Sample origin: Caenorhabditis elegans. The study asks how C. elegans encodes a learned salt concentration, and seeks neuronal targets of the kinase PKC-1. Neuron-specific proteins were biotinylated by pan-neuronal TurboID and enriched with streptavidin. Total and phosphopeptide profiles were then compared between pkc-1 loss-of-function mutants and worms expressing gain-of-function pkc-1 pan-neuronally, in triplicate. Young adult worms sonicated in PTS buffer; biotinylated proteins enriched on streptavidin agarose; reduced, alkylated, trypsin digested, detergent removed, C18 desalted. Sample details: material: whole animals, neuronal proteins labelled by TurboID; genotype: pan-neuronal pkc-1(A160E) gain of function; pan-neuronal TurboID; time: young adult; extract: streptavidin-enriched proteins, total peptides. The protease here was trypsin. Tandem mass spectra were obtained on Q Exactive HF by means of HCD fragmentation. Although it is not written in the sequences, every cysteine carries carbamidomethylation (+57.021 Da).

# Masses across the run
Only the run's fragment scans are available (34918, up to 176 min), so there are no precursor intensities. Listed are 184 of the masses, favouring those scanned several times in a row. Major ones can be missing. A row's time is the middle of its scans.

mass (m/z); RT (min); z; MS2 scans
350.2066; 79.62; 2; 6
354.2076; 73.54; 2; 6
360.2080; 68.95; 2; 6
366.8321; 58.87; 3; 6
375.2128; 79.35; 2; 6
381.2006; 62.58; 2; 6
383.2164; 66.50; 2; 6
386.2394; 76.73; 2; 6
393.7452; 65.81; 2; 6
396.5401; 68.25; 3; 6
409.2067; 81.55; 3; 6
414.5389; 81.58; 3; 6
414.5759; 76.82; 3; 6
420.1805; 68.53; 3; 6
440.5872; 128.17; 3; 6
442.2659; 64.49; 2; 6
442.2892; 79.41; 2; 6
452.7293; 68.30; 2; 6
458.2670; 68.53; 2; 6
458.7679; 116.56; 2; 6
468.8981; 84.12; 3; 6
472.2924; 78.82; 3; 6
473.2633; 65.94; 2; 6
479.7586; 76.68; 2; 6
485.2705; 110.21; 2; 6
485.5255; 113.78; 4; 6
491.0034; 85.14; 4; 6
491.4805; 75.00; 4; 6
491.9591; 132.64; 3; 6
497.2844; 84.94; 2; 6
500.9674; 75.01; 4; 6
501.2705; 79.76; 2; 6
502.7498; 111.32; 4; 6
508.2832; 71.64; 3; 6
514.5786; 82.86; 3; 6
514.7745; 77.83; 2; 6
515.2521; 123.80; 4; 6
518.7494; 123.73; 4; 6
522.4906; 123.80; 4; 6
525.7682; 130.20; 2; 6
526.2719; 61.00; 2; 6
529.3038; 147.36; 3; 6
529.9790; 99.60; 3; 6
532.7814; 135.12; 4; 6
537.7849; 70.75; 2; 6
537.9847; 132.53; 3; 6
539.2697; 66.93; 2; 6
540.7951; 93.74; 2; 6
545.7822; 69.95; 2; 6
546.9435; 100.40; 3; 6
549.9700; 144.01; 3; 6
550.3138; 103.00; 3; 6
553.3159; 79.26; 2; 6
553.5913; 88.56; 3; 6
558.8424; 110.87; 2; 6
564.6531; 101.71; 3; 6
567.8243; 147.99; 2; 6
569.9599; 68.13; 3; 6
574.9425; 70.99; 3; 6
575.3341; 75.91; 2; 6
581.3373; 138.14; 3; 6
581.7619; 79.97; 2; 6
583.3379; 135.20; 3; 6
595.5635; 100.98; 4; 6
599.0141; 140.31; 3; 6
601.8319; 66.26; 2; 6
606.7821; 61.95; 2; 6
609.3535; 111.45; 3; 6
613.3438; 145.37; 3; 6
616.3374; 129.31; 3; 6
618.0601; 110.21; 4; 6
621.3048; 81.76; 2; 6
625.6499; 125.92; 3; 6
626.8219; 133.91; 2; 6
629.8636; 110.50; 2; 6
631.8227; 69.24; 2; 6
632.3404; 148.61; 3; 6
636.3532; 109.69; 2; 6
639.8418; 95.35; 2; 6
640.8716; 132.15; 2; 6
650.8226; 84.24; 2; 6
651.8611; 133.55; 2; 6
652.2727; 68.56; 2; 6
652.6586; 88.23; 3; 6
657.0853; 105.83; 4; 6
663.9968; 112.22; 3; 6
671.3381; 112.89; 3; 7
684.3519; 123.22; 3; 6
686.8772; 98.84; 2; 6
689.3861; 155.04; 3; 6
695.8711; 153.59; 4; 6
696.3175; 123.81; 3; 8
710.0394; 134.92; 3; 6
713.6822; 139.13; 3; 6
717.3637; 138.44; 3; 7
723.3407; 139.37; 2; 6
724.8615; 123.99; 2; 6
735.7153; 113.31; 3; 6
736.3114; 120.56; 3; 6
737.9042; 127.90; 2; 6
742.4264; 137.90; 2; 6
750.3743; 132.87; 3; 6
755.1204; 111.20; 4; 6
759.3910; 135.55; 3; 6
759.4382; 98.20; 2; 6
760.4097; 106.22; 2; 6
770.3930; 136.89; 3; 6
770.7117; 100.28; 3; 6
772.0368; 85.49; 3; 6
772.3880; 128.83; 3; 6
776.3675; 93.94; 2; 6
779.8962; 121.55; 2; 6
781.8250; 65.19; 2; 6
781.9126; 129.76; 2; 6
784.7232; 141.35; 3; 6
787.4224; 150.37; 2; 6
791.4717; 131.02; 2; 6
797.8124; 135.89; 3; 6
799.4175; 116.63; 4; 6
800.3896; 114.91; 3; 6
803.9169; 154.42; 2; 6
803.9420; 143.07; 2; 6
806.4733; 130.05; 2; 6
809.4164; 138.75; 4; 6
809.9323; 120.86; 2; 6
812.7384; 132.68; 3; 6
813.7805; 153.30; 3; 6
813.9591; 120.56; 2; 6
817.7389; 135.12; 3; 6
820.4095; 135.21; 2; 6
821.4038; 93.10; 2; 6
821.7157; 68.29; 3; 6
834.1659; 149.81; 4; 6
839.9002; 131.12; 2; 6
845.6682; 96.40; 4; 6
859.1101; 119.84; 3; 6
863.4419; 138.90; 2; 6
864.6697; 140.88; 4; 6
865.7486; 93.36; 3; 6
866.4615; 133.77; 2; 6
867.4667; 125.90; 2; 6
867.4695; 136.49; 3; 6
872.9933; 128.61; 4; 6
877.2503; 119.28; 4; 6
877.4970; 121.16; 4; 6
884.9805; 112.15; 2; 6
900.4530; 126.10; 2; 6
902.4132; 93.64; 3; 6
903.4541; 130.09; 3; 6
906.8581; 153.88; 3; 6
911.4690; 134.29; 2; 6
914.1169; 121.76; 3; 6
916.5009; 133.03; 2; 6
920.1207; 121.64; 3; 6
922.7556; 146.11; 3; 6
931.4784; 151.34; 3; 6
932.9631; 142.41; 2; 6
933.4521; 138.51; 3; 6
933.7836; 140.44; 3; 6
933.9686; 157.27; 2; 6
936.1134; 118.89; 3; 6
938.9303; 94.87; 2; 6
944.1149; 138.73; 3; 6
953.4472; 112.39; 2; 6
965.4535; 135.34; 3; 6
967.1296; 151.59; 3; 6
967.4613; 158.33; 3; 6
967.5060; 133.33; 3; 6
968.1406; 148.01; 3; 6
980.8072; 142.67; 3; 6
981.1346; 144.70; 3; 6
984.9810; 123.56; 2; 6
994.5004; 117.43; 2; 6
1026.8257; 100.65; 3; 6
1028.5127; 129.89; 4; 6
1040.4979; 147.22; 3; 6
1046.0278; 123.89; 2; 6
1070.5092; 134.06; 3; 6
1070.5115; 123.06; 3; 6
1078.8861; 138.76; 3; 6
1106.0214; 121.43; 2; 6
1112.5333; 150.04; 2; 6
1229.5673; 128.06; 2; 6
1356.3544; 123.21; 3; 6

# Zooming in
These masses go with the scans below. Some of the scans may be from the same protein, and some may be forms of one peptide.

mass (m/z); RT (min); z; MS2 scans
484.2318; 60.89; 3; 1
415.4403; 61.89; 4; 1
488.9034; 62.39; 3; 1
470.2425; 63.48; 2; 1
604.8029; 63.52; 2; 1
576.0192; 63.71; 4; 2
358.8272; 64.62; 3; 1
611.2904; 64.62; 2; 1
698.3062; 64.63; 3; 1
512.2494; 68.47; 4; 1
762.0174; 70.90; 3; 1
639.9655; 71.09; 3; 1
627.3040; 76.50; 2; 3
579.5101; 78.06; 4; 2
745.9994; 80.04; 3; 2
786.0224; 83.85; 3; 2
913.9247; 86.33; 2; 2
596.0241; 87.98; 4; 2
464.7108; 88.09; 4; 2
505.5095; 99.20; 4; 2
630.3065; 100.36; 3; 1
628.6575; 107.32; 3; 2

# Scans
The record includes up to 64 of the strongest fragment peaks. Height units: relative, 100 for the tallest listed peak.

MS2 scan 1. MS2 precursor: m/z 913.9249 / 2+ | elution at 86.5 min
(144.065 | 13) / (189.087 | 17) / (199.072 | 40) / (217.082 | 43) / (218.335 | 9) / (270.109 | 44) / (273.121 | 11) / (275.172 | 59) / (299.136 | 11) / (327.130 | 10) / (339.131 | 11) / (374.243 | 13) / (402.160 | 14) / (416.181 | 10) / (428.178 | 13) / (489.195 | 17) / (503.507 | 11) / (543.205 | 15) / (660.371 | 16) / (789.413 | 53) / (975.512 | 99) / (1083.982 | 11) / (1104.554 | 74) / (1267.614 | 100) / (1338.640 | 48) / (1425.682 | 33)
ID: DTANSAYESVENTAVGAK, 99%
From: Plant Late Embryo Abundant (LEA) related (lea-1, H2FLL1)
Assignments:
(144.065 | 13) ? / (189.087 | 17) a2 / (199.072 | 40) b2-H2O / (217.082 | 43) b2 / (218.335 | 9) ? / (270.109 | 44) b3-H2O / (273.121 | 11) int. ANS / (275.172 | 59) y3 / (299.136 | 11) ? / (327.130 | 10) ? / (339.131 | 11) ? / (374.243 | 13) y4 / (402.160 | 14) b4 / (416.181 | 10) int. ENTA / (428.178 | 13) ? / (489.195 | 17) b5 / (503.507 | 11) ? / (543.205 | 15) b6-NH3 / (660.371 | 16) y7 / (789.413 | 53) y8 / (975.512 | 99) y10 / (1083.982 | 11) ? / (1104.554 | 74) y11 / (1267.614 | 100) y12 / (1338.640 | 48) y13 / (1425.682 | 33) y14

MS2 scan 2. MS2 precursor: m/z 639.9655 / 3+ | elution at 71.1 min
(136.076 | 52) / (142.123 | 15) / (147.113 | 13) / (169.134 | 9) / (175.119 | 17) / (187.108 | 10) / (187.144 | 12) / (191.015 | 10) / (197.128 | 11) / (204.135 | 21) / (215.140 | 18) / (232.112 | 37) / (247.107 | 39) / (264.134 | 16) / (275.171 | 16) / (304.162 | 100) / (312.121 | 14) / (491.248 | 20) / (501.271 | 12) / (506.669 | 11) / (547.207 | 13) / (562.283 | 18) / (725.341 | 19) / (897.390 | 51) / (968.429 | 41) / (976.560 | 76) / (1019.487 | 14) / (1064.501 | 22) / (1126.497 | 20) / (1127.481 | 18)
ID: QYASDKVSAAGDYASEAGK, 99%
From: Plant Late Embryo Abundant (LEA) related (lea-1, H2FLL1)
Assignments:
(136.076 | 52) imm. Y / (142.123 | 15) ? / (147.113 | 13) y1 / (169.134 | 9) ? / (175.119 | 17) ? / (187.108 | 10) y2-NH3 / (187.144 | 12) ? / (191.015 | 10) ? / (197.128 | 11) ? / (204.135 | 21) y2 / (215.140 | 18) ? / (232.112 | 37) ? / (247.107 | 39) ? / (264.134 | 16) a2 / (275.171 | 16) y3 / (304.162 | 100) ? / (312.121 | 14) ? / (491.248 | 20) y5 / (501.271 | 12) ? / (506.669 | 11) ? / (547.207 | 13) b5-H2O / (562.283 | 18) y6 / (725.341 | 19) y7 / (897.390 | 51) y9 / (968.429 | 41) y10 / (976.560 | 76) ? / (1019.487 | 14) ? / (1064.501 | 22) ? / (1126.497 | 20) y12 / (1127.481 | 18) ?

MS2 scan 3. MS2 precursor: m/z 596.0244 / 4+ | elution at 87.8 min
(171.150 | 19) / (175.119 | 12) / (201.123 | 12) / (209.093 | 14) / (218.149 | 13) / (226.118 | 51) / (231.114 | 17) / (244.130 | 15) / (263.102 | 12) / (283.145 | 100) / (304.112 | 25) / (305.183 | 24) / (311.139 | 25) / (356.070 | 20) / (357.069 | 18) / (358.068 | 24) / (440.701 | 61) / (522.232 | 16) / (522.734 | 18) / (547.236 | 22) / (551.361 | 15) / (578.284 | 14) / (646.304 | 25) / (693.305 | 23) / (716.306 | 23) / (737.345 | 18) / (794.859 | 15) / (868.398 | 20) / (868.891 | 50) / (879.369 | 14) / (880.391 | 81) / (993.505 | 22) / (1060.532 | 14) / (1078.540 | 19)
ID: DKTSDVFDSLKEHGEDASDSAK, 90%
From: Plant Late Embryo Abundant (LEA) related (lea-1, H2FLL1)
Assignments:
(171.150 | 19) ? / (175.119 | 12) ? / (201.123 | 12) y2-NH3 / (209.093 | 14) ? / (218.149 | 13) y2 / (226.118 | 51) b2-H2O / (231.114 | 17) ? / (244.130 | 15) b2 / (263.102 | 12) ? / (283.145 | 100) ? / (304.112 | 25) int. TSD / (305.183 | 24) y3 / (311.139 | 25) ? / (356.070 | 20) ? / (357.069 | 18) ? / (358.068 | 24) ? / (440.701 | 61) ? / (522.232 | 16) ? / (522.734 | 18) ? / (547.236 | 22) b5 / (551.361 | 15) ? / (578.284 | 14) y6 / (646.304 | 25) b6 / (693.305 | 23) y7 / (716.306 | 23) ? / (737.345 | 18) y14 2+ / (794.859 | 15) y15 2+ / (868.398 | 20) y16 2+ / (868.891 | 50) ? / (879.369 | 14) y9 / (880.391 | 81) ? / (993.505 | 22) ? / (1060.532 | 14) ? / (1078.540 | 19) ?

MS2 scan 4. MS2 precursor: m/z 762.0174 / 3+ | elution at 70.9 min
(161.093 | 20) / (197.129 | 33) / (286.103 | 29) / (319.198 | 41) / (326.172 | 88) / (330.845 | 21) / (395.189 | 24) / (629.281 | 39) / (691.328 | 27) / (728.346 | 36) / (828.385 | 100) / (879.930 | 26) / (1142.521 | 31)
ID: (-17.03)-QLTSDTAENAKENAHDAADTAK, 90%
From: Plant Late Embryo Abundant (LEA) related (lea-1, H2FLL1)
Assignments:
(161.093 | 20) ? / (197.129 | 33) a2 / (286.103 | 29) ? / (319.198 | 41) y3 / (326.172 | 88) b3 / (330.845 | 21) ? / (395.189 | 24) b4-H2O / (629.281 | 39) b6 / (691.328 | 27) y7 / (728.346 | 36) y14 2+ / (828.385 | 100) y8 / (879.930 | 26) ? / (1142.521 | 31) prec 2+

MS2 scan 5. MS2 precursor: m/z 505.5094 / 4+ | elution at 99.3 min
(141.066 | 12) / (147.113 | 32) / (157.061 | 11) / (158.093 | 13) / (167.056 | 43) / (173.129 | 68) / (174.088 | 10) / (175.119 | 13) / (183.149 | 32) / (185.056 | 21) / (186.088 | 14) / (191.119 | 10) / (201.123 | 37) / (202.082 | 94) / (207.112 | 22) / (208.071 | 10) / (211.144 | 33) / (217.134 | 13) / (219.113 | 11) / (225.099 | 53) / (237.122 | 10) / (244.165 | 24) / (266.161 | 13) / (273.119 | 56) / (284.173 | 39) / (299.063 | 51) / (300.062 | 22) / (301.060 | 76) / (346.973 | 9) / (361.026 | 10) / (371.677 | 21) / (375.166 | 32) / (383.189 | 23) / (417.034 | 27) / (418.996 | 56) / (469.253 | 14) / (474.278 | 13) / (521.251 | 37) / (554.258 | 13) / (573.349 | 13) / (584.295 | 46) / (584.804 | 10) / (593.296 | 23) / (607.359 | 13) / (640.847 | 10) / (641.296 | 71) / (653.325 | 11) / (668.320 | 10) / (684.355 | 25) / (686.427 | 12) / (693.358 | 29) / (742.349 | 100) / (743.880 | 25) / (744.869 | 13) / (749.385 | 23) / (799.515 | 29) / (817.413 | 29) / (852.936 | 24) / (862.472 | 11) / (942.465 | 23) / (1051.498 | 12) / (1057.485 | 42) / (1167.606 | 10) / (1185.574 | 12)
ID: ISNAFTSLKDSITGDNAHK, 99%
From: Plant Late Embryo Abundant (LEA) related (lea-1, H2FLL1)
Assignments:
(141.066 | 12) ? / (147.113 | 32) y1 / (157.061 | 11) ? / (158.093 | 13) ? / (167.056 | 43) ? / (173.129 | 68) a2 / (174.088 | 10) ? / (175.119 | 13) ? / (183.149 | 32) ? / (185.056 | 21) ? / (186.088 | 14) ? / (191.119 | 10) ? / (201.123 | 37) b2 / (202.082 | 94) ? / (207.112 | 22) ? / (208.071 | 10) ? / (211.144 | 33) ? / (217.134 | 13) ? / (219.113 | 11) ? / (225.099 | 53) ? / (237.122 | 10) ? / (244.165 | 24) ? / (266.161 | 13) y2-H2O / (273.119 | 56) int. SNA / (284.173 | 39) y2 / (299.063 | 51) ? / (300.062 | 22) ? / (301.060 | 76) ? / (346.973 | 9) ? / (361.026 | 10) ? / (371.677 | 21) y7 2+ / (375.166 | 32) ? / (383.189 | 23) ? / (417.034 | 27) ? / (418.996 | 56) ? / (469.253 | 14) y4 / (474.278 | 13) ? / (521.251 | 37) ? / (554.258 | 13) ? / (573.349 | 13) ? / (584.295 | 46) y11-H2O 2+ / (584.804 | 10) ? / (593.296 | 23) y11 2+ / (607.359 | 13) ? / (640.847 | 10) ? / (641.296 | 71) y6 / (653.325 | 11) ? / (668.320 | 10) ? / (684.355 | 25) y13-H2O 2+ / (686.427 | 12) ? / (693.358 | 29) y13 2+ / (742.349 | 100) y7 / (743.880 | 25) y14 2+ / (744.869 | 13) ? / (749.385 | 23) ? / (799.515 | 29) ? / (817.413 | 29) y15 2+ / (852.936 | 24) y16 2+ / (862.472 | 11) ? / (942.465 | 23) y9 / (1051.498 | 12) ? / (1057.485 | 42) y10 / (1167.606 | 10) ? / (1185.574 | 12) y11
Apparently also in the isolation window: SHLTDVLDKDFPK (3+), giving b2 225.099 | y2 244.165 | b5 554.258 | b6 653.325 | y6 749.385 | y7 862.472

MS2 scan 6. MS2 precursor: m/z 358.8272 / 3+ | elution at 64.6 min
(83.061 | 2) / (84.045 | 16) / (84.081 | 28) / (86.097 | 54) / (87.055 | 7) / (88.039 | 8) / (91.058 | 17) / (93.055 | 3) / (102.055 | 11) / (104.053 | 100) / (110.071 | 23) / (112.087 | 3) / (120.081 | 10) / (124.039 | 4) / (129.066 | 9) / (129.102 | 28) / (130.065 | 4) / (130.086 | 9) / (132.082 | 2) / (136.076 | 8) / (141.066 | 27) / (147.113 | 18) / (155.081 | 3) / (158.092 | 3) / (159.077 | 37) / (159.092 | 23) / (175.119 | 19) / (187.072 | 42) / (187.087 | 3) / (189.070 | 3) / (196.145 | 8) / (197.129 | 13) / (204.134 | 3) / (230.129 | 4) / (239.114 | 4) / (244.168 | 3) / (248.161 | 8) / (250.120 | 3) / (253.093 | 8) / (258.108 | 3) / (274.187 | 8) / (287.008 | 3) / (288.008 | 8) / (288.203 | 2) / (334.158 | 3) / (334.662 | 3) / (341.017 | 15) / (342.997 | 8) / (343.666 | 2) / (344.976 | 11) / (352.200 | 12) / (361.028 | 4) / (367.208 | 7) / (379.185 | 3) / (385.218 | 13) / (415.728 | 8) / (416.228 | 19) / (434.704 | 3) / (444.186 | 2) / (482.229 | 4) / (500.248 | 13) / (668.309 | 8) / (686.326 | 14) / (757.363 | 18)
ID: MGEAWDHTK, 99%
From: Plant Late Embryo Abundant (LEA) related (lea-1, H2FLL1)
Assignments:
(83.061 | 2) ? / (84.045 | 16) imm. E-H2O / (84.081 | 28) imm. K-NH3 / (86.097 | 54) ? / (87.055 | 7) ? / (88.039 | 8) imm. D / (91.058 | 17) ? / (93.055 | 3) ? / (102.055 | 11) imm. E / (104.053 | 100) imm. M / (110.071 | 23) imm. H / (112.087 | 3) ? / (120.081 | 10) ? / (124.039 | 4) ? / (129.066 | 9) ? / (129.102 | 28) y1-H2O / (130.065 | 4) ? / (130.086 | 9) y1-NH3 / (132.082 | 2) ? / (136.076 | 8) ? / (141.066 | 27) ? / (147.113 | 18) y1 / (155.081 | 3) ? / (158.092 | 3) ? / (159.077 | 37) ? / (159.092 | 23) imm. W / (175.119 | 19) ? / (187.072 | 42) ? / (187.087 | 3) ? / (189.070 | 3) b2 / (196.145 | 8) ? / (197.129 | 13) ? / (204.134 | 3) ? / (230.129 | 4) ? / (239.114 | 4) ? / (244.168 | 3) ? / (248.161 | 8) y2 / (250.120 | 3) ? / (253.093 | 8) ? / (258.108 | 3) int. GEA / (274.187 | 8) ? / (287.008 | 3) ? / (288.008 | 8) ? / (288.203 | 2) ? / (334.158 | 3) ? / (334.662 | 3) y5-H2O 2+ / (341.017 | 15) ? / (342.997 | 8) ? / (343.666 | 2) y5 2+ / (344.976 | 11) ? / (352.200 | 12) ? / (361.028 | 4) ? / (367.208 | 7) y3-H2O / (379.185 | 3) y6 2+ / (385.218 | 13) y3 / (415.728 | 8) ? / (416.228 | 19) ? / (434.704 | 3) y7-H2O 2+ / (444.186 | 2) int. GEAW / (482.229 | 4) ? / (500.248 | 13) y4 / (668.309 | 8) ? / (686.326 | 14) y5 / (757.363 | 18) y6

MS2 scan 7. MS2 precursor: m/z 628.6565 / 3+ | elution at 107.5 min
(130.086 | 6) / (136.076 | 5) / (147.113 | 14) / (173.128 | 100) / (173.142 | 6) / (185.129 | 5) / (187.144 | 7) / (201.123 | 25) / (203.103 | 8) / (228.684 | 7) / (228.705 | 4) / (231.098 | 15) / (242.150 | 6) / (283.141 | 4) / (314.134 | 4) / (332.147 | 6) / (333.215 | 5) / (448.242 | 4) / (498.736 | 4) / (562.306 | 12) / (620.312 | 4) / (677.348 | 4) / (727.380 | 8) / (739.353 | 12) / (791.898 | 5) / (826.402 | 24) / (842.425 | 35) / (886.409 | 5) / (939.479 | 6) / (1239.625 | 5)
ID: SITETIGDKISGAYDSVK, 99%
From: Plant Late Embryo Abundant (LEA) related (lea-1, H2FLL1)
Assignments:
(130.086 | 6) y1-NH3 / (136.076 | 5) imm. Y / (147.113 | 14) y1 / (173.128 | 100) a2 / (173.142 | 6) ? / (185.129 | 5) ? / (187.144 | 7) ? / (201.123 | 25) b2 / (203.103 | 8) int. TE-CO / (228.684 | 7) ? / (228.705 | 4) ? / (231.098 | 15) int. TE / (242.150 | 6) ? / (283.141 | 4) ? / (314.134 | 4) int. TET-H2O / (332.147 | 6) int. TET / (333.215 | 5) y3 / (448.242 | 4) y4 / (498.736 | 4) ? / (562.306 | 12) ? / (620.312 | 4) y12 2+ / (677.348 | 4) ? / (727.380 | 8) y14 2+ / (739.353 | 12) y7 / (791.898 | 5) y15 2+ / (826.402 | 24) y8 / (842.425 | 35) y16 2+ / (886.409 | 5) ? / (939.479 | 6) y9 / (1239.625 | 5) y12

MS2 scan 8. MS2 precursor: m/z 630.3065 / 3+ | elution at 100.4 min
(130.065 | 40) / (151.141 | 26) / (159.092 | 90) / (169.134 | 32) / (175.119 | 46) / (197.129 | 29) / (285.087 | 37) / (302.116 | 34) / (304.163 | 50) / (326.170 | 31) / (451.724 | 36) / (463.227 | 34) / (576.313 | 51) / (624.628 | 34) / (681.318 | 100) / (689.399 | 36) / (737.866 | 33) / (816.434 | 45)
ID: WDIISASVDDRTPEER, 90%
From: Glutamate--cysteine ligase (gcs-1, Q20117)
Assignments:
(130.065 | 40) ? / (151.141 | 26) ? / (159.092 | 90) imm. W / (169.134 | 32) ? / (175.119 | 46) y1 / (197.129 | 29) ? / (285.087 | 37) ? / (302.116 | 34) b2 / (304.163 | 50) y2 / (326.170 | 31) ? / (451.724 | 36) y7 2+ / (463.227 | 34) ? / (576.313 | 51) ? / (624.628 | 34) prec-NH3 3+ / (681.318 | 100) y12 2+ / (689.399 | 36) ? / (737.866 | 33) y13 2+ / (816.434 | 45) ?

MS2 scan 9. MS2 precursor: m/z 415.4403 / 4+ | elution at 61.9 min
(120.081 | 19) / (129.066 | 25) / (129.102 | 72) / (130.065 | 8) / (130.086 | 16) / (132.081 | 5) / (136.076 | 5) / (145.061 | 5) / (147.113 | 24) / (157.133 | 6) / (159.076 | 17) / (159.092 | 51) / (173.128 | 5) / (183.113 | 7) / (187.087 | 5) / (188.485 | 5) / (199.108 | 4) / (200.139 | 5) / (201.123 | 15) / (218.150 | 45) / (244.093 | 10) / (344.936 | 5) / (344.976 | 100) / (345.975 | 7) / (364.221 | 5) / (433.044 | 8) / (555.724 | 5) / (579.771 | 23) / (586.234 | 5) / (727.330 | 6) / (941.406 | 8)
ID: AGDAWDSTKDHAADAK, 90%
From: Plant Late Embryo Abundant (LEA) related (lea-1, H2FLL1)
Assignments:
(120.081 | 19) ? / (129.066 | 25) b2 / (129.102 | 72) y1-H2O / (130.065 | 8) ? / (130.086 | 16) y1-NH3 / (132.081 | 5) ? / (136.076 | 5) ? / (145.061 | 5) ? / (147.113 | 24) y1 / (157.133 | 6) ? / (159.076 | 17) ? / (159.092 | 51) imm. W / (173.128 | 5) ? / (183.113 | 7) ? / (187.087 | 5) ? / (188.485 | 5) ? / (199.108 | 4) ? / (200.139 | 5) y2-H2O / (201.123 | 15) y2-NH3 / (218.150 | 45) y2 / (244.093 | 10) b3 / (344.936 | 5) ? / (344.976 | 100) ? / (345.975 | 7) ? / (364.221 | 5) ? / (433.044 | 8) ? / (555.724 | 5) ? / (579.771 | 23) y11 2+ / (586.234 | 5) ? / (727.330 | 6) y7 / (941.406 | 8) ?

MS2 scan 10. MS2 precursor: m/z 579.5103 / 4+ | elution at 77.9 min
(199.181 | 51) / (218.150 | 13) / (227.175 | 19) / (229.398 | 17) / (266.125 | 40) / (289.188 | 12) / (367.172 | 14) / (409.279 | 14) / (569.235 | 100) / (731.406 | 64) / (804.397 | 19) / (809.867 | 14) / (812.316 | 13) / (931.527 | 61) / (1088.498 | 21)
ID: HQTSDAGDSAEKHFDDAVDAAK, 90%
From: Plant Late Embryo Abundant (LEA) related (lea-1, H2FLL1)
Assignments:
(199.181 | 51) ? / (218.150 | 13) y2 / (227.175 | 19) ? / (229.398 | 17) ? / (266.125 | 40) b2 / (289.188 | 12) y3 / (367.172 | 14) b3 / (409.279 | 14) ? / (569.235 | 100) b5 / (731.406 | 64) ? / (804.397 | 19) ? / (809.867 | 14) y15 2+ / (812.316 | 13) b8 / (931.527 | 61) ? / (1088.498 | 21) y10

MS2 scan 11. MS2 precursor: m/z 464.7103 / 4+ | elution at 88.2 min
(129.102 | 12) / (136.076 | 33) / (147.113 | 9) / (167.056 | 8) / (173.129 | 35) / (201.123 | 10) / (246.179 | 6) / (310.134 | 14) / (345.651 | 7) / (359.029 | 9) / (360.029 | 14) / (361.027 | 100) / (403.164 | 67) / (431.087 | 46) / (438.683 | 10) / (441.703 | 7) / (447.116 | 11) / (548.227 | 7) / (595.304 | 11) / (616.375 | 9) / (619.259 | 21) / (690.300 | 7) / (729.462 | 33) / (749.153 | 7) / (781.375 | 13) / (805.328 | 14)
ID: HHASDAADAAQDAFDSVK, 99%
From: Plant Late Embryo Abundant (LEA) related (lea-1, H2FLL1)
Assignments:
(129.102 | 12) y1-H2O / (136.076 | 33) ? / (147.113 | 9) y1 / (167.056 | 8) ? / (173.129 | 35) ? / (201.123 | 10) ? / (246.179 | 6) y2 / (310.134 | 14) b6 2+ / (345.651 | 7) b7 2+ / (359.029 | 9) ? / (360.029 | 14) ? / (361.027 | 100) ? / (403.164 | 67) b8 2+ / (431.087 | 46) ? / (438.683 | 10) b9 2+ / (441.703 | 7) ? / (447.116 | 11) ? / (548.227 | 7) b5 / (595.304 | 11) y5 / (616.375 | 9) ? / (619.259 | 21) b6 / (690.300 | 7) b7 / (729.462 | 33) ? / (749.153 | 7) ? / (781.375 | 13) y7 / (805.328 | 14) b8

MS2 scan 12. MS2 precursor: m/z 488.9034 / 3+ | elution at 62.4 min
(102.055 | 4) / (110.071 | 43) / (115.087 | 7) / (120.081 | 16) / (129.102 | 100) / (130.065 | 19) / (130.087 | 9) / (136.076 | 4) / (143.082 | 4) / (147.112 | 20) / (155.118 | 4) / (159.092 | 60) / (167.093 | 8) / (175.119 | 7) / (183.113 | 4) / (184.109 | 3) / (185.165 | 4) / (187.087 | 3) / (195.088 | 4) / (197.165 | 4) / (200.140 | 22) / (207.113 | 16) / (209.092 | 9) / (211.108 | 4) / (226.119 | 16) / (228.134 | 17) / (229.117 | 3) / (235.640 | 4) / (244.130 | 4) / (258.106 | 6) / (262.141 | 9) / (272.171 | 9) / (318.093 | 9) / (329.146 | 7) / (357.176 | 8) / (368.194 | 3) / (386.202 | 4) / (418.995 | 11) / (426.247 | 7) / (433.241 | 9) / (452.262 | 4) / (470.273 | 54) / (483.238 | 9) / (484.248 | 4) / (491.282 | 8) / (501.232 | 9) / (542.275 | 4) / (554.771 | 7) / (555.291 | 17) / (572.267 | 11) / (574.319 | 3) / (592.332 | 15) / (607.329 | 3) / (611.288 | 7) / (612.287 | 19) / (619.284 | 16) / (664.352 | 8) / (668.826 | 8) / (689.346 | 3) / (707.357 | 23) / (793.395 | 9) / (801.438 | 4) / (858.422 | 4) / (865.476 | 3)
ID: DKAADAWDTTKDK, 99%
From: Plant Late Embryo Abundant (LEA) related (lea-1, H2FLL1)
Assignments:
(102.055 | 4) ? / (110.071 | 43) ? / (115.087 | 7) ? / (120.081 | 16) ? / (129.102 | 100) y1-H2O / (130.065 | 19) ? / (130.087 | 9) y1-NH3 / (136.076 | 4) ? / (143.082 | 4) ? / (147.112 | 20) y1 / (155.118 | 4) ? / (159.092 | 60) imm. W / (167.093 | 8) ? / (175.119 | 7) ? / (183.113 | 4) ? / (184.109 | 3) ? / (185.165 | 4) ? / (187.087 | 3) ? / (195.088 | 4) ? / (197.165 | 4) ? / (200.140 | 22) ? / (207.113 | 16) ? / (209.092 | 9) ? / (211.108 | 4) ? / (226.119 | 16) b2-H2O / (228.134 | 17) ? / (229.117 | 3) ? / (235.640 | 4) ? / (244.130 | 4) b2 / (258.106 | 6) int. AAD / (262.141 | 9) y2 / (272.171 | 9) ? / (318.093 | 9) ? / (329.146 | 7) int. AADA / (357.176 | 8) ? / (368.194 | 3) b4-H2O / (386.202 | 4) b4 / (418.995 | 11) ? / (426.247 | 7) ? / (433.241 | 9) ? / (452.262 | 4) ? / (470.273 | 54) ? / (483.238 | 9) ? / (484.248 | 4) ? / (491.282 | 8) y4 / (501.232 | 9) b5 / (542.275 | 4) ? / (554.771 | 7) ? / (555.291 | 17) ? / (572.267 | 11) b6 / (574.319 | 3) y5-H2O / (592.332 | 15) y5 / (607.329 | 3) ? / (611.288 | 7) y11 2+ / (612.287 | 19) ? / (619.284 | 16) ? / (664.352 | 8) ? / (668.826 | 8) ? / (689.346 | 3) y6-H2O / (707.357 | 23) y6 / (793.395 | 9) ? / (801.438 | 4) ? / (858.422 | 4) ? / (865.476 | 3) ?
Apparently also in the isolation window: KIDSDIEGHPTPR (3+), giving y1 175.119 | y2 272.171 | y4 470.273 | y5 607.329 | y6 664.352 | y7 793.395 | b8 858.422

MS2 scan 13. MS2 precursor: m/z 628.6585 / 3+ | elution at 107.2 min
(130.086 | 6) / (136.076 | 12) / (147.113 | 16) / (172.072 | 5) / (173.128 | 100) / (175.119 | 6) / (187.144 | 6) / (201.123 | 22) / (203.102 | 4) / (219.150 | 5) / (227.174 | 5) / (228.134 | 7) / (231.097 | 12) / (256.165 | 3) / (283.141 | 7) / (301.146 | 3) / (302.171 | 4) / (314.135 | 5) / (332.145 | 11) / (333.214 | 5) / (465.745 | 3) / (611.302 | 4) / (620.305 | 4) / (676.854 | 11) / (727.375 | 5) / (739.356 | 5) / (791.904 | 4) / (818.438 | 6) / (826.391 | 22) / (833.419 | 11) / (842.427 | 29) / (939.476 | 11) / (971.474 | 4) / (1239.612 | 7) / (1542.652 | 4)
The same precursor as scan 7 and at about the same time. Shared peaks include scan 7's y7, y8, y9, y12, y12 2+, y14 2+, y15 2+ and y16 2+.
ID: SITETIGDKISGAYDSVK, 99%
From: Plant Late Embryo Abundant (LEA) related (lea-1, H2FLL1)
Assignments:
(130.086 | 6) y1-NH3 / (136.076 | 12) imm. Y / (147.113 | 16) y1 / (172.072 | 5) ? / (173.128 | 100) a2 / (175.119 | 6) ? / (187.144 | 6) ? / (201.123 | 22) b2 / (203.102 | 4) int. TE-CO / (219.150 | 5) ? / (227.174 | 5) ? / (228.134 | 7) ? / (231.097 | 12) int. TE / (256.165 | 3) ? / (283.141 | 7) ? / (301.146 | 3) ? / (302.171 | 4) b3 / (314.135 | 5) int. TET-H2O / (332.145 | 11) int. TET / (333.214 | 5) y3 / (465.745 | 3) ? / (611.302 | 4) y5 / (620.305 | 4) y12 2+ / (676.854 | 11) y13 2+ / (727.375 | 5) y14 2+ / (739.356 | 5) y7 / (791.904 | 4) y15 2+ / (818.438 | 6) ? / (826.391 | 22) y8 / (833.419 | 11) y16-H2O 2+ / (842.427 | 29) y16 2+ / (939.476 | 11) y9 / (971.474 | 4) ? / (1239.612 | 7) y12 / (1542.652 | 4) ?

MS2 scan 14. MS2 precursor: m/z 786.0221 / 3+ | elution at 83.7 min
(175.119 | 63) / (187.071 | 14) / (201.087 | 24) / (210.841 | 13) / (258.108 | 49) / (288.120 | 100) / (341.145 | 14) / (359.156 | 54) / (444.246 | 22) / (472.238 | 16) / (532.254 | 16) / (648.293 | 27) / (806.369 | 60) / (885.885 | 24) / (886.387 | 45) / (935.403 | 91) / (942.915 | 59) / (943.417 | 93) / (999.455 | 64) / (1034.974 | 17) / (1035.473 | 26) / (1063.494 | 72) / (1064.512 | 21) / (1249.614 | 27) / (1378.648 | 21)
ID: TGEALNDNYESVKESASEAADR, 99%
From: Plant Late Embryo Abundant (LEA) related (lea-1, H2FLL1)
Assignments:
(175.119 | 63) y1 / (187.071 | 14) int. GE / (201.087 | 24) int. EA / (210.841 | 13) ? / (258.108 | 49) int. GEA / (288.120 | 100) b3 / (341.145 | 14) b4-H2O / (359.156 | 54) b4 / (444.246 | 22) a5 / (472.238 | 16) b5 / (532.254 | 16) y10 2+ / (648.293 | 27) y6 / (806.369 | 60) y8 / (885.885 | 24) y16 2+ / (886.387 | 45) y16 2+ iso1 / (935.403 | 91) y9 / (942.915 | 59) y17 2+ / (943.417 | 93) y17 2+ iso1 / (999.455 | 64) y18 2+ / (1034.974 | 17) y19 2+ / (1035.473 | 26) y19 2+ iso1 / (1063.494 | 72) y10 / (1064.512 | 21) ? / (1249.614 | 27) y12 / (1378.648 | 21) y13

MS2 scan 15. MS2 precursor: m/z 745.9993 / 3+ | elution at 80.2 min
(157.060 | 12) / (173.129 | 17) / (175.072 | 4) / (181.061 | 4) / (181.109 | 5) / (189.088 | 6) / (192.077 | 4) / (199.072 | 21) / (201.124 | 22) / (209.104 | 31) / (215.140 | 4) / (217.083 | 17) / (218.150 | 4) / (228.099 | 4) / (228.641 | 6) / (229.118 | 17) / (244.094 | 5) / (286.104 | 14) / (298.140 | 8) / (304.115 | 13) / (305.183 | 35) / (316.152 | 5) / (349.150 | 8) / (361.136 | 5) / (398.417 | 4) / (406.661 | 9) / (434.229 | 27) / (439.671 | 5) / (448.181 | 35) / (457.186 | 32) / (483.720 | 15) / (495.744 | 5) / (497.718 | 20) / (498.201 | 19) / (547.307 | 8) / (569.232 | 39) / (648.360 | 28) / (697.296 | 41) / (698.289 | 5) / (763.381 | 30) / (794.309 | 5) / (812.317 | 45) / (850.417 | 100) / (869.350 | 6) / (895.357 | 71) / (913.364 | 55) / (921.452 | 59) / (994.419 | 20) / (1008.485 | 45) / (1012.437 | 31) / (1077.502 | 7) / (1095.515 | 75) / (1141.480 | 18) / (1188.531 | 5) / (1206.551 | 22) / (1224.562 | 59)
ID: AHSSDAQDTVESSASDTLESAK, 99%
From: Plant Late Embryo Abundant (LEA) related (lea-1, H2FLL1)
Assignments:
(157.060 | 12) int. SS-H2O / (173.129 | 17) ? / (175.072 | 4) int. SS / (181.061 | 4) ? / (181.109 | 5) a2 / (189.088 | 6) int. DT-CO / (192.077 | 4) ? / (199.072 | 21) int. DT-H2O / (201.124 | 22) y2-NH3 / (209.104 | 31) b2 / (215.140 | 4) int. TL / (217.083 | 17) int. DT / (218.150 | 4) y2 / (228.099 | 4) ? / (228.641 | 6) ? / (229.118 | 17) int. VE / (244.094 | 5) int. QD / (286.104 | 14) int. ESS-H2O / (298.140 | 8) int. DTV-H2O / (304.115 | 13) int. ESS / (305.183 | 35) y3 / (316.152 | 5) int. DTV / (349.150 | 8) b7 2+ / (361.136 | 5) int. SSDA / (398.417 | 4) ? / (406.661 | 9) b8 2+ / (434.229 | 27) y4 / (439.671 | 5) ? / (448.181 | 35) b9-H2O 2+ / (457.186 | 32) b9 2+ / (483.720 | 15) ? / (495.744 | 5) y10-H2O 2+ / (497.718 | 20) b10-H2O 2+ / (498.201 | 19) b5 / (547.307 | 8) y5 / (569.232 | 39) b6 / (648.360 | 28) y6 / (697.296 | 41) b7 / (698.289 | 5) ? / (763.381 | 30) y7 / (794.309 | 5) b8-H2O / (812.317 | 45) b8 / (850.417 | 100) y8 / (869.350 | 6) ? / (895.357 | 71) b9-H2O / (913.364 | 55) b9 / (921.452 | 59) y9 / (994.419 | 20) b10-H2O / (1008.485 | 45) y10 / (1012.437 | 31) b10 / (1077.502 | 7) y11-H2O / (1095.515 | 75) y11 / (1141.480 | 18) b11 / (1188.531 | 5) ? / (1206.551 | 22) y12-H2O / (1224.562 | 59) y12

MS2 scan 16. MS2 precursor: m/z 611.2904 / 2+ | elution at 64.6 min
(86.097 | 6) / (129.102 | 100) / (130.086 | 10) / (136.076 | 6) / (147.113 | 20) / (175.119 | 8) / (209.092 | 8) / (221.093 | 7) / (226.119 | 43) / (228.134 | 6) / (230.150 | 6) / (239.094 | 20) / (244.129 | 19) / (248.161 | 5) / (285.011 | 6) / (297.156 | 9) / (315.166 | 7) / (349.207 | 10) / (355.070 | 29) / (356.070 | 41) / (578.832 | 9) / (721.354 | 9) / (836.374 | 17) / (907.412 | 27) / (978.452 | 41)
Against scan 12, this peptide measures about 243.12 Da lighter. Shared peaks include scan 12's b2 and y1. Shifted by that mass: that scan's y4 to 248.161 (y2 here), y5 to 349.207 (y3 here).
ID: DKAADAWDTTK, 99%
From: Plant Late Embryo Abundant (LEA) related (lea-1, H2FLL1)
Assignments:
(86.097 | 6) ? / (129.102 | 100) y1-H2O / (130.086 | 10) y1-NH3 / (136.076 | 6) ? / (147.113 | 20) y1 / (175.119 | 8) ? / (209.092 | 8) ? / (221.093 | 7) ? / (226.119 | 43) b2-H2O / (228.134 | 6) ? / (230.150 | 6) y2-H2O / (239.094 | 20) ? / (244.129 | 19) b2 / (248.161 | 5) y2 / (285.011 | 6) ? / (297.156 | 9) b3-H2O / (315.166 | 7) b3 / (349.207 | 10) y3 / (355.070 | 29) ? / (356.070 | 41) ? / (578.832 | 9) ? / (721.354 | 9) y6 / (836.374 | 17) y7 / (907.412 | 27) y8 / (978.452 | 41) y9

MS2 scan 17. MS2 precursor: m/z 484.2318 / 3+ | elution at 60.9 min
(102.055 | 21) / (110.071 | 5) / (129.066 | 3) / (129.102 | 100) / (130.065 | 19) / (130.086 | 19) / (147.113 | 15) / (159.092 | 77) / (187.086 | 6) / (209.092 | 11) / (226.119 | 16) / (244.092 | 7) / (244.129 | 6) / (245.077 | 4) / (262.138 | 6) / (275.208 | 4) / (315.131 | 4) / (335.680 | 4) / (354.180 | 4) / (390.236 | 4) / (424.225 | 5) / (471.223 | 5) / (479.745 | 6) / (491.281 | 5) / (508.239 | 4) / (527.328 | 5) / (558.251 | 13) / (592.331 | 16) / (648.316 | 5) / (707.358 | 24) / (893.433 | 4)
ID: DKAGDAWDTTKDK, 99%
From: Plant Late Embryo Abundant (LEA) related (lea-1, H2FLL1)
Assignments:
(102.055 | 21) ? / (110.071 | 5) ? / (129.066 | 3) int. AG / (129.102 | 100) y1-H2O / (130.065 | 19) ? / (130.086 | 19) y1-NH3 / (147.113 | 15) y1 / (159.092 | 77) imm. W / (187.086 | 6) ? / (209.092 | 11) ? / (226.119 | 16) b2-H2O / (244.092 | 7) int. AGD / (244.129 | 6) b2 / (245.077 | 4) ? / (262.138 | 6) y2 / (275.208 | 4) ? / (315.131 | 4) int. AGDA / (335.680 | 4) ? / (354.180 | 4) y6 2+ / (390.236 | 4) y3 / (424.225 | 5) ? / (471.223 | 5) ? / (479.745 | 6) ? / (491.281 | 5) y4 / (508.239 | 4) ? / (527.328 | 5) ? / (558.251 | 13) b6 / (592.331 | 16) y5 / (648.316 | 5) ? / (707.358 | 24) y6 / (893.433 | 4) y7

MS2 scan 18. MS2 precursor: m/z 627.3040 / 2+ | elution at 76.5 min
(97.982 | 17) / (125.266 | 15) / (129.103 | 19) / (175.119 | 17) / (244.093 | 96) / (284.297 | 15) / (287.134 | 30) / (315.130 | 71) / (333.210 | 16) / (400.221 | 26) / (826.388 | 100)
ID: AGDAISGAYDSVK, 90%
From: Plant Late Embryo Abundant (LEA) related (lea-1, H2FLL1)
Assignments:
(97.982 | 17) ? / (125.266 | 15) ? / (129.103 | 19) y1-H2O / (175.119 | 17) ? / (244.093 | 96) b3 / (284.297 | 15) ? / (287.134 | 30) a4 / (315.130 | 71) b4 / (333.210 | 16) y3 / (400.221 | 26) ? / (826.388 | 100) y8

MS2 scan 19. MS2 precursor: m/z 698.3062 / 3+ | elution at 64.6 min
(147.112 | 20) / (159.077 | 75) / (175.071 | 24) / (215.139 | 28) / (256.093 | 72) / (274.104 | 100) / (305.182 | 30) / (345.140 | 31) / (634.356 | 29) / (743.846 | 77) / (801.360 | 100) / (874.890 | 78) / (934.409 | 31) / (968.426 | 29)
ID: ASDAFDSAKEHGEDAQESAK, 90%
From: Plant Late Embryo Abundant (LEA) related (lea-1, H2FLL1)
Assignments:
(147.112 | 20) y1 / (159.077 | 75) b2 / (175.071 | 24) ? / (215.139 | 28) ? / (256.093 | 72) b3-H2O / (274.104 | 100) b3 / (305.182 | 30) y3 / (345.140 | 31) b4 / (634.356 | 29) ? / (743.846 | 77) y14 2+ / (801.360 | 100) y15 2+ / (874.890 | 78) y16 2+ / (934.409 | 31) y9 / (968.426 | 29) ?

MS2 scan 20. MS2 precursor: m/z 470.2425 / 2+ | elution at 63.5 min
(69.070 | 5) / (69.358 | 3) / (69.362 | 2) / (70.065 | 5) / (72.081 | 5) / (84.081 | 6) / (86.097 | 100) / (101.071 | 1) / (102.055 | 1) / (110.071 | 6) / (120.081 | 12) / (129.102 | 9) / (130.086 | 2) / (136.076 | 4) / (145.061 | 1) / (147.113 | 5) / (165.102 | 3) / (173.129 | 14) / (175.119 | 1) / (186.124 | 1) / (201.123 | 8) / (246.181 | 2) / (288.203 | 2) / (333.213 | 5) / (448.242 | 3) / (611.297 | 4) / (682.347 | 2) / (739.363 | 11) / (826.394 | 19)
Compared with scan 7, the neutral mass is about 944.48 Da lighter. The peaks in common include that scan's y1, y3, y4, y7 and y8.
ID: ISGAYDSVK, 99%
From: Plant Late Embryo Abundant (LEA) related (lea-1, H2FLL1)
Assignments:
(69.070 | 5) ? / (69.358 | 3) ? / (69.362 | 2) ? / (70.065 | 5) ? / (72.081 | 5) imm. V / (84.081 | 6) imm. K-NH3 / (86.097 | 100) imm. L/I / (101.071 | 1) ? / (102.055 | 1) ? / (110.071 | 6) ? / (120.081 | 12) ? / (129.102 | 9) y1-H2O / (130.086 | 2) y1-NH3 / (136.076 | 4) imm. Y / (145.061 | 1) int. SG / (147.113 | 5) y1 / (165.102 | 3) ? / (173.129 | 14) a2 / (175.119 | 1) ? / (186.124 | 1) ? / (201.123 | 8) b2 / (246.181 | 2) y2 / (288.203 | 2) ? / (333.213 | 5) y3 / (448.242 | 3) y4 / (611.297 | 4) ? / (682.347 | 2) y6 / (739.363 | 11) y7 / (826.394 | 19) y8

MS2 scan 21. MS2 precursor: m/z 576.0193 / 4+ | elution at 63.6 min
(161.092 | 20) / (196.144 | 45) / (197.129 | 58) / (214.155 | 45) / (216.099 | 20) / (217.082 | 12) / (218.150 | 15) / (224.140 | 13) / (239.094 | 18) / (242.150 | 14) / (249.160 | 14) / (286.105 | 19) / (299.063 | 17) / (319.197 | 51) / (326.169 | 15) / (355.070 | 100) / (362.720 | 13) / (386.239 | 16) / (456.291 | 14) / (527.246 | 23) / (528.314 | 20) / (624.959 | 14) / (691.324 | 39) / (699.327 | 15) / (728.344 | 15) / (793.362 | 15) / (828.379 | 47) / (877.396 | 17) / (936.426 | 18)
Relative to scan 4, this peptide measures about 17.02 Da heavier. Recurring here: scan 4's y3, y7, y8 and y14 2+.
ID: QLTSDTAENAKENAHDAADTAK, 90%
From: Plant Late Embryo Abundant (LEA) related (lea-1, H2FLL1)
Assignments:
(161.092 | 20) ? / (196.144 | 45) ? / (197.129 | 58) ? / (214.155 | 45) a2 / (216.099 | 20) ? / (217.082 | 12) int. DT / (218.150 | 15) y2 / (224.140 | 13) b2-H2O / (239.094 | 18) ? / (242.150 | 14) b2 / (249.160 | 14) ? / (286.105 | 19) ? / (299.063 | 17) ? / (319.197 | 51) y3 / (326.169 | 15) b3-NH3 / (355.070 | 100) ? / (362.720 | 13) ? / (386.239 | 16) ? / (456.291 | 14) ? / (527.246 | 23) b5-H2O / (528.314 | 20) ? / (624.959 | 14) ? / (691.324 | 39) y7 / (699.327 | 15) b7-H2O / (728.344 | 15) y14 2+ / (793.362 | 15) ? / (828.379 | 47) y8 / (877.396 | 17) ? / (936.426 | 18) y18 2+

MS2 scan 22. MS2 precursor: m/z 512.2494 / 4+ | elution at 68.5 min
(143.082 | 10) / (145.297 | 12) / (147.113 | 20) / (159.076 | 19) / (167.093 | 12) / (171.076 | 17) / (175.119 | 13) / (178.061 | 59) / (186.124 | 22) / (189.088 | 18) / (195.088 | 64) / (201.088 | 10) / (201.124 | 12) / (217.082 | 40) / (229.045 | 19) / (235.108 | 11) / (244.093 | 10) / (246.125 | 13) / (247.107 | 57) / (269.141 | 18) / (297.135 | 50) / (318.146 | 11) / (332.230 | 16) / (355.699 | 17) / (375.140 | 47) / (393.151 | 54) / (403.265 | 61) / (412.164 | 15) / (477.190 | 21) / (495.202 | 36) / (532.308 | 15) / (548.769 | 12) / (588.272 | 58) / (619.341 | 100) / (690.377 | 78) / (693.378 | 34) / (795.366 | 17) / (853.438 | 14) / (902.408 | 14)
Compared with scan 2, the neutral mass is about 128.09 Da heavier. Recurring here: scan 2's y1. Shifted by that mass: scan 2's y2 to 332.230 (y3 here), y3 to 403.265 (y4 here), y5 to 619.341 (y6 here), y6 to 690.377 (y7 here), y7 to 853.438 (y8 here).
ID: QYASDKVSAAGDYASEAGKK, 90%
From: Plant Late Embryo Abundant (LEA) related (lea-1, H2FLL1)
Assignments:
(143.082 | 10) ? / (145.297 | 12) ? / (147.113 | 20) y1 / (159.076 | 19) ? / (167.093 | 12) ? / (171.076 | 17) ? / (175.119 | 13) ? / (178.061 | 59) ? / (186.124 | 22) ? / (189.088 | 18) ? / (195.088 | 64) ? / (201.088 | 10) ? / (201.124 | 12) ? / (217.082 | 40) ? / (229.045 | 19) ? / (235.108 | 11) ? / (244.093 | 10) int. AGD / (246.125 | 13) ? / (247.107 | 57) ? / (269.141 | 18) ? / (297.135 | 50) ? / (318.146 | 11) ? / (332.230 | 16) y3 / (355.699 | 17) ? / (375.140 | 47) ? / (393.151 | 54) ? / (403.265 | 61) y4 / (412.164 | 15) ? / (477.190 | 21) ? / (495.202 | 36) ? / (532.308 | 15) y5 / (548.769 | 12) y11 2+ / (588.272 | 58) b12-H2O 2+ / (619.341 | 100) y6 / (690.377 | 78) y7 / (693.378 | 34) ? / (795.366 | 17) ? / (853.438 | 14) y8 / (902.408 | 14) ?

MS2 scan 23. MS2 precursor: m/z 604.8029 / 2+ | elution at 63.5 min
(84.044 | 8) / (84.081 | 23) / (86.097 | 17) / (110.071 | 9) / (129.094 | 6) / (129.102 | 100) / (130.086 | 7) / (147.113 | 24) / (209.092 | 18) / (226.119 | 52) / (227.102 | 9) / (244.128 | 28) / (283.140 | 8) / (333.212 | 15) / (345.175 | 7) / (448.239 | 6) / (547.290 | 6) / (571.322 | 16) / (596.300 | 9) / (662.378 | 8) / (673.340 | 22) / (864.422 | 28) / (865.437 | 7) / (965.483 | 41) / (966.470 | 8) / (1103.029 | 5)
ID: DKTSDTLDSVK, 99%
From: Plant Late Embryo Abundant (LEA) related (lea-1, H2FLL1)
Assignments:
(84.044 | 8) ? / (84.081 | 23) imm. K-NH3 / (86.097 | 17) imm. L/I / (110.071 | 9) ? / (129.094 | 6) ? / (129.102 | 100) y1-H2O / (130.086 | 7) y1-NH3 / (147.113 | 24) y1 / (209.092 | 18) ? / (226.119 | 52) b2-H2O / (227.102 | 9) b2-NH3 / (244.128 | 28) b2 / (283.140 | 8) ? / (333.212 | 15) y3 / (345.175 | 7) b3 / (448.239 | 6) y4 / (547.290 | 6) y10 2+ / (571.322 | 16) ? / (596.300 | 9) ? / (662.378 | 8) y6 / (673.340 | 22) ? / (864.422 | 28) y8 / (865.437 | 7) ? / (965.483 | 41) y9 / (966.470 | 8) ? / (1103.029 | 5) ?

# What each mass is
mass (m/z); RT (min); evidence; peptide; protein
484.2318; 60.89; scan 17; DKAGDAWDTTKDK; lea-1
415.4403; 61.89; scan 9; AGDAWDSTKDHAADAK; lea-1
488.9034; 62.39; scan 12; DKAADAWDTTKDK; lea-1
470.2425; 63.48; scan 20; ISGAYDSVK; lea-1
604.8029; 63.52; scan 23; DKTSDTLDSVK; lea-1
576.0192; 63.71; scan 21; QLTSDTAENAKENAHDAADTAK; lea-1
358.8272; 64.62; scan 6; MGEAWDHTK; lea-1
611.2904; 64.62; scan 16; DKAADAWDTTK; lea-1
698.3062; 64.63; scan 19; ASDAFDSAKEHGEDAQESAK; lea-1
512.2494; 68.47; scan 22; QYASDKVSAAGDYASEAGKK; lea-1
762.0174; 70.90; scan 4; (-17.03)-QLTSDTAENAKENAHDAADTAK; lea-1
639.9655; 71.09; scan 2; QYASDKVSAAGDYASEAGK; lea-1
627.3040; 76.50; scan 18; AGDAISGAYDSVK; lea-1
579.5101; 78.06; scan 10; HQTSDAGDSAEKHFDDAVDAAK; lea-1
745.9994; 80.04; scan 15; AHSSDAQDTVESSASDTLESAK; lea-1
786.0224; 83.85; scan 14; TGEALNDNYESVKESASEAADR; lea-1
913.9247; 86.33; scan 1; DTANSAYESVENTAVGAK; lea-1
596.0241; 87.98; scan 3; DKTSDVFDSLKEHGEDASDSAK; lea-1
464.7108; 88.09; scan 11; HHASDAADAAQDAFDSVK; lea-1
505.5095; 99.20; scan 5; ISNAFTSLKDSITGDNAHK; lea-1
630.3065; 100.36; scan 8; WDIISASVDDRTPEER; gcs-1
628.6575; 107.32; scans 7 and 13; SITETIGDKISGAYDSVK; lea-1

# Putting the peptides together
- Scans 1, 2, 3, 4, 5, 6, 7, 9, 10, 11, 12, 13, 14, 15, 16, 17, 18, 19, 20, 21, 22 and 23: 20 peptides of Plant Late Embryo Abundant (LEA) related (lea-1, H2FLL1). These scans cover residues 97-114, 137-156, 186-226, 258-279, 351-359, 422-434, 471-479, 600-628, 649-661, 768-785, 797-836, 848-869, 877-887, 968-989 and 1010-1029 of its 1397 residues.